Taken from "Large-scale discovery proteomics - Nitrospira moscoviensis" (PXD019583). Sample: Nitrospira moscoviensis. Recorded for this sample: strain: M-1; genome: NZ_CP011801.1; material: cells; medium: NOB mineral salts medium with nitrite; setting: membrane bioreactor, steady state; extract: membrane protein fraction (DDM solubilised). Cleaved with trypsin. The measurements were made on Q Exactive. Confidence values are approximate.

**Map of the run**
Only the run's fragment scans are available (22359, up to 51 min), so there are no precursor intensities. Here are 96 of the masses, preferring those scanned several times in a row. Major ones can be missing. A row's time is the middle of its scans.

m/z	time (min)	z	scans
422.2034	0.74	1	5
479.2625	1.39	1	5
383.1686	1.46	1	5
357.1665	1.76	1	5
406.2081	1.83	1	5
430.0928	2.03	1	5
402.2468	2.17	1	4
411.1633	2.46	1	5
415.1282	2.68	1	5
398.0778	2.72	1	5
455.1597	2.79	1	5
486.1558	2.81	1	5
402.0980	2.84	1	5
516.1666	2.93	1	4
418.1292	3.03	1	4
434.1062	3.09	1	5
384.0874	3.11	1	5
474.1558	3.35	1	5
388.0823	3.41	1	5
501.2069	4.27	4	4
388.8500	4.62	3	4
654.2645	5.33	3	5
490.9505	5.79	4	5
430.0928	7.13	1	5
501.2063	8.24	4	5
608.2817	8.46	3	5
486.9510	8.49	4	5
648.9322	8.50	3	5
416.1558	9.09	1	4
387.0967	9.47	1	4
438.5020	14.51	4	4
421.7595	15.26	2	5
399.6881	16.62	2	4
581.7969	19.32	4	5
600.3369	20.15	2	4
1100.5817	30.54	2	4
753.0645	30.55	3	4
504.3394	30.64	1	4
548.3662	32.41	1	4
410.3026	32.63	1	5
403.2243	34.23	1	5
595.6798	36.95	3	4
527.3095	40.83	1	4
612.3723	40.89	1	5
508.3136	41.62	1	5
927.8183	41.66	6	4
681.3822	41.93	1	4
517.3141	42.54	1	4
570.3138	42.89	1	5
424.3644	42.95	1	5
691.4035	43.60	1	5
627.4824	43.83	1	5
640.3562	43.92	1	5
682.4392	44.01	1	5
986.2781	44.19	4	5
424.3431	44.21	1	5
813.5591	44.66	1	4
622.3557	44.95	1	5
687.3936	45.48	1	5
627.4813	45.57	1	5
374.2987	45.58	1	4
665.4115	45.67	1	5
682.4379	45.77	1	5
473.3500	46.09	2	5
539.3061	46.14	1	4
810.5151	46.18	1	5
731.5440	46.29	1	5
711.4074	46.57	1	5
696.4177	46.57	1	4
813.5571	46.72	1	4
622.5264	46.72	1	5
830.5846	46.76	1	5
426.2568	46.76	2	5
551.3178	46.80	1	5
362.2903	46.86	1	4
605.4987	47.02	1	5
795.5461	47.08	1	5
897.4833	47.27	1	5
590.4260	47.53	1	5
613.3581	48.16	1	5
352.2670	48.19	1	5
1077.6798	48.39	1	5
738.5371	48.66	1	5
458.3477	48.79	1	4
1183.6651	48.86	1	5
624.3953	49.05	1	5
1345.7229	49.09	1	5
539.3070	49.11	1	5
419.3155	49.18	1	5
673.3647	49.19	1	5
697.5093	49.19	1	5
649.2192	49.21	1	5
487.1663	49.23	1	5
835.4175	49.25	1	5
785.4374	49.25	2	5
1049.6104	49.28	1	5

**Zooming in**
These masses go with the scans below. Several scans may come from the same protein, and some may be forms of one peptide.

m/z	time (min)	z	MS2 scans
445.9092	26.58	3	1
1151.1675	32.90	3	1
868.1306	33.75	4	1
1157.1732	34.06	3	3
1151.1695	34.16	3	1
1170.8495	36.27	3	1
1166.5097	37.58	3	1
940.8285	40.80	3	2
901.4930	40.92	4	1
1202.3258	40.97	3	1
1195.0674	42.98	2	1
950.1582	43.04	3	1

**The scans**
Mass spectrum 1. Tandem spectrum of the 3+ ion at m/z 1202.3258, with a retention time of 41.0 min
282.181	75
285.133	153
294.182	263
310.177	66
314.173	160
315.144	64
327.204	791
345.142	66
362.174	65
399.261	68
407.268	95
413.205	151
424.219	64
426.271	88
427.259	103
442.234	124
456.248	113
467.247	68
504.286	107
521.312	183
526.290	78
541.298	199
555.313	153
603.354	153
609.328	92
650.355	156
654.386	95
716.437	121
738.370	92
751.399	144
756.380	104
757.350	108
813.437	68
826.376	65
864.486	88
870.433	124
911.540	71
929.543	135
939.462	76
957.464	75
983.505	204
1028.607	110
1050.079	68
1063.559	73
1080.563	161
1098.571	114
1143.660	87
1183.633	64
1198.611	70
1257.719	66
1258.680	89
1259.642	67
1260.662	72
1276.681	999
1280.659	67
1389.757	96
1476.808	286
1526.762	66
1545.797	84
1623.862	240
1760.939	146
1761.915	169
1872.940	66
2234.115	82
Assigned peaks:
mz,ion
294.182,y2 +FK
407.268,y3 +L
521.312,y4 +N
650.355,y5 +E
751.399,y6 +T
864.486,y7 +L
1080.563,y9 +SE
1276.681,y11 +PV
1389.757,y12 +I
1476.808,y13 +S
1623.862,y14 +F
1760.939,y15 +H
327.204,b3 +VQV
426.271,b4 +V
541.298,b5 +D
654.386,b6 +L
929.543,b8 +KF
1028.607,b9 +V
1143.660,b10 +D
1063.559,b18²⁺
504.286,y4-NH3
1258.680,y11-H2O
1259.642,y11-NH3
310.177,b3-NH3
911.540,b8-H2O
1098.571,b19-NH3²⁺
285.133,internal HF
314.173,internal VVD
315.144,internal WQ
345.142,internal TEN
362.174,internal FVD
413.205,internal PVSE
427.259,internal VVDL
442.234,internal QVVD
526.290,internal PVSEL
Matches:
1. VQVVDLKFVDLIGTWQHFSIPVSELTENLFK with an M+3 precursor, 95%

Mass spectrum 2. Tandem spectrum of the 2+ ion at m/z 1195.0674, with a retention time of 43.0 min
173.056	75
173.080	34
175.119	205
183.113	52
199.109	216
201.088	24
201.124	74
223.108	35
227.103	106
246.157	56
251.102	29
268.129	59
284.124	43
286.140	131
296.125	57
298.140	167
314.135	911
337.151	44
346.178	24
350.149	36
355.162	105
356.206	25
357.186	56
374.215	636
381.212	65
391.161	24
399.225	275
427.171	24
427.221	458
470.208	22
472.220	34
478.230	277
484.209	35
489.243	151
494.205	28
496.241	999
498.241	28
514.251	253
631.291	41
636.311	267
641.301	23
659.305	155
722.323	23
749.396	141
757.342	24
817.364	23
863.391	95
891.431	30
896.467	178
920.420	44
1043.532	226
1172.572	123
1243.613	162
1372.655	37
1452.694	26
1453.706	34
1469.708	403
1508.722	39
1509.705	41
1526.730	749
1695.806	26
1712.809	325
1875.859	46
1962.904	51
Assigned peaks:
mz,ion
175.119,y1 +R
246.157,y2 +A
374.215,y3 +Q
489.243,y4 +D
636.311,y5 +F
749.396,y6 +I
896.467,y7 +F
1043.532,y8 +F
1172.572,y9 +E
1243.613,y10 +A
1372.655,y11 +E
1469.708,y12 +P
1526.730,y13 +G
1712.809,y14 +W
1875.859,y15 +Y
1962.904,y16 +S
199.109,b2 +(+27.99)-LG
314.135,b3 +D
427.221,b4 +I
514.251,b5 +S
863.391,b7 +YW
920.420,b8 +G
356.206,y3-H2O
357.186,y3-NH3
472.220,y4-NH3
1452.694,y12-NH3
1508.722,y13-H2O
1509.705,y13-NH3
296.125,b3-H2O
496.241,b5-H2O
659.305,b6-H2O
286.140,a3
399.225,a4
173.056,internal GD
183.113,internal IS-H2O
201.088,internal EA
201.124,internal IS
223.108,internal SY-CO
227.103,internal PE
251.102,internal SY
284.124,internal GPE
298.140,internal PEA
350.149,internal YW
355.162,internal GPEA
391.161,internal FDQ
470.208,internal WGPE
494.205,internal SYWG
1453.706,y12-NH3+i
Matches:
1. (+27.99)-LGDISYWGPEAEFFIFDQAR, 90%

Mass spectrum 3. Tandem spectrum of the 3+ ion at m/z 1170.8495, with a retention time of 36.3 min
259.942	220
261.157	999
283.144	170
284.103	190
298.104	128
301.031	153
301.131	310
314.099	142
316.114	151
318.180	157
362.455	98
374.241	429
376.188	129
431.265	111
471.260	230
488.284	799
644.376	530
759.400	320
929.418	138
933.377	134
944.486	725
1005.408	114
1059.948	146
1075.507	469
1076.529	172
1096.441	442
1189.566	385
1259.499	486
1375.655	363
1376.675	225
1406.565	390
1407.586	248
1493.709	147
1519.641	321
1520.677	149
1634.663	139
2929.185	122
Assigned peaks:
mz,ion
261.157,y3 +GGK
374.241,y4 +L
488.284,y5 +N
644.376,y7 +GV
759.400,y8 +D
944.486,y10 +GQ
1075.507,y11 +M
1189.566,y12 +N
1375.655,y13 +W
933.377,b8
1096.441,b9 +Y
1259.499,b10 +Y
1406.565,b11 +F
1519.641,b12 +I
1634.663,b13 +D
471.260,y5-NH3
1059.948,b18-NH3²⁺
298.104,internal EEG-H2O
301.131,internal WN
316.114,internal EEG
376.188,internal FID
Matches:
1. YDQTSH(+57.02)SGYYFIDSEEGVWNMGQDGVNLGGK, 45%
2. YD(+57.02)QTSHSGYYFIDSEEGVWNMGQDGVNLGGK, 15%
Localization is not certain.

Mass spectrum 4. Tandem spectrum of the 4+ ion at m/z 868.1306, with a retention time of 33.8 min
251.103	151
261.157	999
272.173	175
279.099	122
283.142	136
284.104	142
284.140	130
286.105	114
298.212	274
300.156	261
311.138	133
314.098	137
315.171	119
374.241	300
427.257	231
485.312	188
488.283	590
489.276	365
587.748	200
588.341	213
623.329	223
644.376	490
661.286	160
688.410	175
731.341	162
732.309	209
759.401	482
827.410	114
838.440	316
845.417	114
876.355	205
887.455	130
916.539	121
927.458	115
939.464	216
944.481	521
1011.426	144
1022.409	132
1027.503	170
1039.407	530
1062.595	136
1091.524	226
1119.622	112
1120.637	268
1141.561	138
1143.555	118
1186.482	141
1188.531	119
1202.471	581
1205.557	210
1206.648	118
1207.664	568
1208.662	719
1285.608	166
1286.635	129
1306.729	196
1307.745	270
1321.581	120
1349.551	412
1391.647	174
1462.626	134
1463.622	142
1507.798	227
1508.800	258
Assigned peaks:
mz,ion
261.157,y3 +GGK
374.241,y4 +L
488.283,y5 +N
644.376,y7 +GV
759.401,y8 +D
887.455,y9 +Q
944.481,y10 +G
1091.524,y11 +M(+15.99)
1205.557,y12 +N
1391.647,y13 +W
279.099,b2 +YD
732.309,b6
876.355,b8 +SG
1039.407,b9 +Y
1202.471,b10 +Y
1349.551,b11 +F
1462.626,b12 +I
927.458,y10-NH3
1141.561,y12-CH4SO
1188.531,y12-NH3
251.103,a2
1011.426,a9
311.138,internal YF
1463.622,b12+i
Matches:
1. YDQTSHSGYYFIDSEEGVWNM(+15.99)GQDGVNLGGK, 99%

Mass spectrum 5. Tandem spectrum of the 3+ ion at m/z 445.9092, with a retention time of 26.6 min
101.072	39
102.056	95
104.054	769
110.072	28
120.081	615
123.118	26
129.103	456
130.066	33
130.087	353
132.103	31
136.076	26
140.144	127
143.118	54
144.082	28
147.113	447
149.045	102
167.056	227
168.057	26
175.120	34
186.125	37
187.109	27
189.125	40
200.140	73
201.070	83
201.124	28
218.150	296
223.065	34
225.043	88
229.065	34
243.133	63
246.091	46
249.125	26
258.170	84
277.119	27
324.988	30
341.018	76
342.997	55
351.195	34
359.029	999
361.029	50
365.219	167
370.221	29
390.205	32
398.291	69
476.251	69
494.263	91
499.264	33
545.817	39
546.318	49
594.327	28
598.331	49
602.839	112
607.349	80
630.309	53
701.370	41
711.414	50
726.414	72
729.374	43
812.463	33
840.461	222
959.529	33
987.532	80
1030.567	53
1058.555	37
Assigned peaks:
mz,ion
147.113,y1 +K
218.150,y2 +A
365.219,y3 +F
494.263,y4 +E
607.349,y5 +L
545.817,y9²⁺
602.839,y10²⁺ +N
246.091,b2 +MN
630.309,b5 +VRE
729.374,b6 +V
129.103,y1-H2O
130.087,y1-NH3
200.140,y2-H2O
201.124,y2-NH3
476.251,y4-H2O
594.327,y10-NH3²⁺
229.065,b2-NH3
243.133,internal LE
249.125,internal EF-CO
277.119,internal EF
370.221,internal NVR
390.205,internal LEF
499.264,internal NVRE
102.056,imm E
104.054,imm M
120.081,imm F
546.318,y9²⁺+i
Matches:
1. MNVREVLEFAK, 99%

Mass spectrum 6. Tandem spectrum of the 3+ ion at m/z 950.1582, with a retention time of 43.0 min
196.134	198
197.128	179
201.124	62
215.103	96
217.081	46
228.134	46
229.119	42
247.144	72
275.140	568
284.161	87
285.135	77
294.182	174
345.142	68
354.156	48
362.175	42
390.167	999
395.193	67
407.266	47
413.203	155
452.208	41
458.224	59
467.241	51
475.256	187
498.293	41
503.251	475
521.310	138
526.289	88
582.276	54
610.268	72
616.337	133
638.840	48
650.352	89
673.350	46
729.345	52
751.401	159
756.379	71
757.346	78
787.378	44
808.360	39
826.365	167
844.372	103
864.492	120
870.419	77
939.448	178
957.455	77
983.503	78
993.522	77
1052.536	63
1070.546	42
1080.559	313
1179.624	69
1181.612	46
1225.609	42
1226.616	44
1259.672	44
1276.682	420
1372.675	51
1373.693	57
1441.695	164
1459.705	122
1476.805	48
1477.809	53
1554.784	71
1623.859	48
Assigned peaks:
mz,ion
294.182,y2 +FK
407.266,y3 +L
521.310,y4 +N
650.352,y5 +E
751.401,y6 +T
864.492,y7 +L
993.522,y8 +E
1080.559,y9 +S
1179.624,y10 +V
1276.682,y11 +P
638.840,y11²⁺
1476.805,y13 +SI
1623.859,y14 +F
275.140,b2 +(+27.99)-FV
390.167,b3 +D
503.251,b4 +L
616.337,b5 +I
673.350,b6 +G
1225.609,b10
1372.675,b11 +F
1459.705,b12 +S
1070.546,b9-H2O
1441.695,b12-H2O
1554.784,b13-H2O
247.144,a2
362.175,a3
475.256,a4
197.128,internal PV
201.124,internal SI
215.103,internal VD
217.081,internal SE
228.134,internal NL
229.119,internal DL
284.161,internal PVS
285.135,internal HF
345.142,internal TEN
413.203,internal PVSE
452.208,internal WQH
458.224,internal LTEN
526.289,internal PVSEL
1226.616,b10+i
1477.809,y13+i
Matches:
1. (+27.99)-FVDLIGTWQHFSIPVSELTENLFK, 85%

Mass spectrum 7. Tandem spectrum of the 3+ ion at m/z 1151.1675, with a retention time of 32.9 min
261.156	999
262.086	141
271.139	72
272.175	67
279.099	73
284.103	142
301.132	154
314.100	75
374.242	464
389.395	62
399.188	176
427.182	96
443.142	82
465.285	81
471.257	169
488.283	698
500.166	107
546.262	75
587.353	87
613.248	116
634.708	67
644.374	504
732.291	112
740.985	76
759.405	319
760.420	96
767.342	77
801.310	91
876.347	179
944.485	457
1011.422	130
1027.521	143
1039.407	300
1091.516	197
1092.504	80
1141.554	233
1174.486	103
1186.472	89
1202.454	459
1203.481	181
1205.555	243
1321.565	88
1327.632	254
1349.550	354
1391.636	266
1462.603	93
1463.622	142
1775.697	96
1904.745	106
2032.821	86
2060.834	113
Against scan 4, this peptide measures about 18.01 Da lighter. Shared peaks include scan 4's y4, y5, y7, y8, y10, y11, y12 and y13.
Assigned peaks:
mz,ion
261.156,y3 +GGK
374.242,y4 +L
488.283,y5 +N
587.353,y6 +V
644.374,y7 +G
759.405,y8 +D
944.485,y10 +GQ
1091.516,y11 +M(+15.99)
546.262,y11²⁺
1205.555,y12 +N
1391.636,y13 +W
279.099,b2 +YD
732.291,b6
876.347,b8 +SG
1039.407,b9 +Y
1202.454,b10 +Y
1349.550,b11 +F
1462.603,b12 +I
1775.697,b15 +D(-18.01)SE
1904.745,b16 +E
2060.834,b18 +GV
471.257,y5-NH3
1027.521,y11-CH4SO
1141.554,y12-CH4SO
1327.632,y13-CH4SO
1463.622,y27-H2O²⁺
801.310,b7-H2O
1011.422,a9
1174.486,a10
262.086,internal NM(+15.99)
271.139,internal GVN
301.132,internal WN
314.100,internal D(-18.01)SE
427.182,internal ID(-18.01)SE
443.142,internal D(-18.01)SEE
Matches:
1. YDQTSHSGYYFID(-18.01)SEEGVWNM(+15.99)GQDGVNLGGK, 55%
2. YDQTSHSGYYFIDSE(-18.01)EGVWNM(+15.99)GQDGVNLGGK, 15%
3. YDQTSHSGYYFIDSEE(-18.01)GVWNM(+15.99)GQDGVNLGGK, 10%
4. YDQTSHSGYYFIDS(-18.01)EEGVWNM(+15.99)GQDGVNLGGK, 5%
Localization is not certain.

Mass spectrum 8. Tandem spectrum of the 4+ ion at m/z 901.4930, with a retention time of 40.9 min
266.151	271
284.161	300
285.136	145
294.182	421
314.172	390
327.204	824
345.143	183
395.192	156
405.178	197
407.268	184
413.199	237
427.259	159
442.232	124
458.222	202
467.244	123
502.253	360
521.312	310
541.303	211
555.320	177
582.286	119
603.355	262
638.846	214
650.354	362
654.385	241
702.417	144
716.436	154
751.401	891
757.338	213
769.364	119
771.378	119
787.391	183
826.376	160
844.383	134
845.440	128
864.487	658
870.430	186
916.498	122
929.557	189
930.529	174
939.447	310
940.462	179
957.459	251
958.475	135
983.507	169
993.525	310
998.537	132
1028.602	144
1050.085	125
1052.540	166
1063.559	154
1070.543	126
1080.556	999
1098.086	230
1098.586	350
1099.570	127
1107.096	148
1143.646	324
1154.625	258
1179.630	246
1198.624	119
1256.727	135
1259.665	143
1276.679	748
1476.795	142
Assigned peaks:
mz,ion
294.182,y2 +FK
407.268,y3 +L
521.312,y4 +N
650.354,y5 +E
751.401,y6 +T
864.487,y7 +L
993.525,y8 +E
1080.556,y9 +S
1179.630,y10 +V
1276.679,y11 +P
638.846,y11²⁺
1476.795,y13 +SI
327.204,b3 +VQV
541.303,b5 +VD
654.385,b6 +L
929.557,b8 +KF
1028.602,b9 +V
1143.646,b10 +D
1256.727,b11 +L
1107.096,b19²⁺
1259.665,y11-NH3
1098.086,b19-H2O²⁺
1098.586,b19-NH3²⁺
1154.625,b20-H2O²⁺
266.151,internal PVS-H2O
284.161,internal PVS
285.136,internal HF
314.172,internal VVD
345.143,internal TEN
427.259,internal VVDL
442.232,internal QVVD
Matches:
1. VQVVDLKFVDLIGTWQHFSIPVSELTENLFK with an M+1 precursor, 99%

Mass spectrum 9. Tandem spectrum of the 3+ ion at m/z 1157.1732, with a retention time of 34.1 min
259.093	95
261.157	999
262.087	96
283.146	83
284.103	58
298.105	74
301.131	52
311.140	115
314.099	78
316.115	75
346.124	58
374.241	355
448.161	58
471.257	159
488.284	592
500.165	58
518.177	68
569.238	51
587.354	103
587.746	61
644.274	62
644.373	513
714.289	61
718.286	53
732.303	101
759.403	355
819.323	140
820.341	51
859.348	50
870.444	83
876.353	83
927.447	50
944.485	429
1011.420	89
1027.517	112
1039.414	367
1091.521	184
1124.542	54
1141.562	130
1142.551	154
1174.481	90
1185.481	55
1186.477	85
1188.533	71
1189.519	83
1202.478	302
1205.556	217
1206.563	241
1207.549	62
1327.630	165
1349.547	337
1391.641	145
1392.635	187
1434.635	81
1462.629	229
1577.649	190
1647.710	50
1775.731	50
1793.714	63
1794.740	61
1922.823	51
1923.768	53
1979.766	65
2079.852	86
Same neutral mass as scan 4, at another charge and at about the same time. Shared peaks include that scan's y4, y5, y7, y8, y10, y11, y12 and y13.
Assigned peaks:
mz,ion
261.157,y3 +GGK
374.241,y4 +L
488.284,y5 +N
587.354,y6 +V
644.373,y7 +G
759.403,y8 +D
944.485,y10 +GQ
1091.521,y11 +M(+15.99)
1205.556,y12 +N
1391.641,y13 +W
732.303,b6
819.323,b7 +S
876.353,b8 +G
1039.414,b9 +Y
1202.478,b10 +Y
1349.547,b11 +F
1462.629,b12 +I
1577.649,b13 +D
1793.714,b15 +SE
471.257,y5-NH3
870.444,y9-NH3
927.447,y10-NH3
1027.517,y11-CH4SO
1141.562,y12-CH4SO
1188.533,y12-NH3
1207.549,y22-NH3²⁺
714.289,b6-H2O
1775.731,b15-H2O
1011.420,a9
1174.481,a10
1434.635,a12
259.093,internal EE
262.087,internal NM(+15.99)
283.146,internal YF-CO
298.105,internal EEG-H2O
301.131,internal WN
311.140,internal YF
316.115,internal EEG
346.124,internal SEE
1206.563,y12+i
1392.635,y13+i
Matches:
1. YDQTSHSGYYFIDSEEGVWNM(+15.99)GQDGVNLGGK, 99%

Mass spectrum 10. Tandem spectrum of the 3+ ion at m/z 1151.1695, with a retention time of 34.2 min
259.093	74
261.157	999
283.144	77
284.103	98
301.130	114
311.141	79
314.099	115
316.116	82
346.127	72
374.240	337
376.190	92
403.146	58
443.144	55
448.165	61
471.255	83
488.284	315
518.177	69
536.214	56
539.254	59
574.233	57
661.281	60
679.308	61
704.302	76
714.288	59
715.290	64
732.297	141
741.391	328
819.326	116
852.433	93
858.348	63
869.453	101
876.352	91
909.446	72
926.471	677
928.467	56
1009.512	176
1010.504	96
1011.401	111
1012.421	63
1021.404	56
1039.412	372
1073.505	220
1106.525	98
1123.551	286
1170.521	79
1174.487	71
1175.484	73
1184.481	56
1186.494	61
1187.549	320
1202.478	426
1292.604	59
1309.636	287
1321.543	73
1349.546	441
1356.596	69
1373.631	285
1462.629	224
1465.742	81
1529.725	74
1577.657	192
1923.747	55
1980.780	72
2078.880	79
Relative to scan 4, this peptide measures about 18.01 Da lighter. Shared peaks include scan 4's b8, b9, b10, b11, b12, y3, y4 and y5. Moved by the same mass: scan 4's y8 to 741.391, y9 to 869.453, y10 to 926.471, y11 to 1073.505, y12 to 1187.549.
Assigned peaks:
mz,ion
261.157,y3 +GGK
374.240,y4 +L
488.284,y5 +N
741.391,y8 +D(-18.01)GV
869.453,y9 +Q
926.471,y10 +G
1073.505,y11 +M(+15.99)
1187.549,y12 +N
1373.631,y13 +W
1529.725,y15 +GV
732.297,b6
819.326,b7 +S
876.352,b8 +G
1039.412,b9 +Y
1202.478,b10 +Y
1349.546,b11 +F
1462.629,b12 +I
1577.657,b13 +D
2078.880,b18
471.255,y5-NH3
909.446,y10-NH3
1009.512,y11-CH4SO
1123.551,y12-CH4SO
1170.521,y12-NH3
1309.636,y13-CH4SO
1356.596,y13-NH3
714.288,b6-H2O
858.348,b8-H2O
1021.404,b9-H2O
704.302,a6
1174.487,a10
1321.543,a11
259.093,internal EE
283.144,internal YF-CO
301.130,internal WN
311.141,internal YF
316.116,internal EEG
346.127,internal SEE
376.190,internal FID
403.146,internal SEEG
448.165,internal WNM(+15.99)
539.254,internal YFID
1175.484,a10+i
Matches:
1. YDQTSHSGYYFIDSEEGVWNM(+15.99)GQD(-18.01)GVNLGGK, 85%

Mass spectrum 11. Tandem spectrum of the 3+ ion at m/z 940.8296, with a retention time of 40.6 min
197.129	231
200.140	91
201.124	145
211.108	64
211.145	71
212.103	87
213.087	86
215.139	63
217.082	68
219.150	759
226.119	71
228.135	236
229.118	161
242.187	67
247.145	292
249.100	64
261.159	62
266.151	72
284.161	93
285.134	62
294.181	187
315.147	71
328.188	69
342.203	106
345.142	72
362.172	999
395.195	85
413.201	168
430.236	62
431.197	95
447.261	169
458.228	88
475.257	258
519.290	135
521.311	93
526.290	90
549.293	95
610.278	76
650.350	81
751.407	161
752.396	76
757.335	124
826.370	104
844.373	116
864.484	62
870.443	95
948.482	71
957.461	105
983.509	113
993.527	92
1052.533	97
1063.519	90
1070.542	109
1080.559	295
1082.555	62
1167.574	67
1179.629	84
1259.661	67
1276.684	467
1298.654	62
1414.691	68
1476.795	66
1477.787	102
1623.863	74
Against scan 6, this peptide measures about 27.99 Da lighter. Recurring here: that scan's y6, y7, y8, y9, y10, y11, y13 and y14. Shifted by that mass: scan 6's b3 to 362.172, b4 to 475.257.
Assigned peaks:
mz,ion
294.181,y2 +FK
521.311,y4 +NL
261.159,y4²⁺
650.350,y5 +E
751.407,y6 +T
864.484,y7 +L
993.527,y8 +E
1080.559,y9 +S
1179.629,y10 +V
1276.684,y11 +P
1476.795,y13 +SI
1623.863,y14 +F
247.145,b2 +FV
362.172,b3 +D
475.257,b4 +L
1259.661,y11-NH3
1414.691,b12-NH3
219.150,a2
447.261,a4
197.129,internal PV
200.140,internal NL-CO
201.124,internal SI
211.145,internal IP
215.139,internal LT
217.082,internal SE
228.135,internal NL
229.118,internal DL
266.151,internal PVS-H2O
284.161,internal PVS
285.134,internal HF
315.147,internal WQ
328.188,internal VDL
342.203,internal DLI
345.142,internal TEN
413.201,internal PVSE
458.228,internal LTEN
526.290,internal PVSEL
1477.787,y13+i
Matches:
1. FVDLIGTWQHFSIPVSELTENLFK, 99%

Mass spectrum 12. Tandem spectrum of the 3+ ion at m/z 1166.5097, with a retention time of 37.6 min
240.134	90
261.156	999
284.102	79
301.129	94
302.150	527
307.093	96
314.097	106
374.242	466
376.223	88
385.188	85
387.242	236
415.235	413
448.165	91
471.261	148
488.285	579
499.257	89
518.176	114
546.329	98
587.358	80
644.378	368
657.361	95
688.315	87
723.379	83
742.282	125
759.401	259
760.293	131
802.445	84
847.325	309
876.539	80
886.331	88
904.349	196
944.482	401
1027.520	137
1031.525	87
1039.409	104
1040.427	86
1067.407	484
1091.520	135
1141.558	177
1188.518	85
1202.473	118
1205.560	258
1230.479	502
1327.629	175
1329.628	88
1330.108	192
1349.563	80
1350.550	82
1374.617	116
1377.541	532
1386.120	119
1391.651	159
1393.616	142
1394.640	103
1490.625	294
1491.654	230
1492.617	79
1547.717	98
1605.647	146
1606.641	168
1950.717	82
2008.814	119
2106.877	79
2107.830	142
Against scan 9, this peptide measures about 28.01 Da heavier. Recurring here: scan 9's y5, y6, y7, y8, y10, y11, y12 and y13. Moved by the same mass: scan 9's b7 to 847.325, b8 to 904.349, b9 to 1067.407, b10 to 1230.479, b11 to 1377.541.
Assigned peaks:
mz,ion
261.156,y3 +GGK
374.242,y4 +L
488.285,y5 +N
587.358,y6 +V
644.378,y7 +G
759.401,y8 +D
944.482,y10 +GQ
1091.520,y11 +M(+15.99)
1205.560,y12 +N
1391.651,y13 +W
1547.717,y15 +GV
307.093,b2 +(+27.99)-YD
760.293,b6
847.325,b7 +S
904.349,b8 +G
1067.407,b9 +Y
1230.479,b10 +Y
1377.541,b11 +F
1490.625,b12 +I
1605.647,b13 +D
2106.877,b18
471.261,y5-NH3
1027.520,y11-CH4SO
1141.558,y12-CH4SO
1374.617,y13-NH3
742.282,b6-H2O
886.331,b8-H2O
1039.409,a9
1202.473,a10
301.129,internal WN
448.165,internal WNM(+15.99)
1606.641,b13+i
Matches:
1. (+27.99)-YDQTSHSGYYFIDSEEGVWNM(+15.99)GQDGVNLGGK, 75%

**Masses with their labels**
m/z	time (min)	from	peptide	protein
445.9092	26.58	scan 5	MNVREVLEFAK	glnA
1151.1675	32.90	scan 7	YDQTSHSGYYFID(-18.01)SEEGVWNM(+15.99)GQDGVNLGGK (site uncertain)	glnA
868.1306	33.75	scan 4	YDQTSHSGYYFIDSEEGVWNM(+15.99)GQDGVNLGGK	glnA
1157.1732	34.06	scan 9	YDQTSHSGYYFIDSEEGVWNM(+15.99)GQDGVNLGGK	glnA
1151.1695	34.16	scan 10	YDQTSHSGYYFIDSEEGVWNM(+15.99)GQD(-18.01)GVNLGGK	glnA
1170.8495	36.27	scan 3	YDQTSH(+57.02)SGYYFIDSEEGVWNMGQDGVNLGGK (only a guess)	glnA, if the peptide is right
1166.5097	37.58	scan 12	(+27.99)-YDQTSHSGYYFIDSEEGVWNM(+15.99)GQDGVNLGGK (uncertain)	glnA, if the peptide is right
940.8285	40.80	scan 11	FVDLIGTWQHFSIPVSELTENLFK	glnA
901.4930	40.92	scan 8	VQVVDLKFVDLIGTWQHFSIPVSELTENLFK with an M+1 precursor	glnA
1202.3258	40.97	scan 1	VQVVDLKFVDLIGTWQHFSIPVSELTENLFK with an M+3 precursor	glnA
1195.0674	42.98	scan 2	(+27.99)-LGDISYWGPEAEFFIFDQAR	glnA
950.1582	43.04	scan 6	(+27.99)-FVDLIGTWQHFSIPVSELTENLFK	glnA

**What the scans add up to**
- Scans 1, 2, 4, 5, 6, 7, 8, 9, 10 and 11: 5 peptides of Glutamine synthetase (glnA, A0A0K2G9R8). These scans cover residues 1-11, 15-45 and 121-171 of its 469 residues. Scans 3 and 12 may belong here too.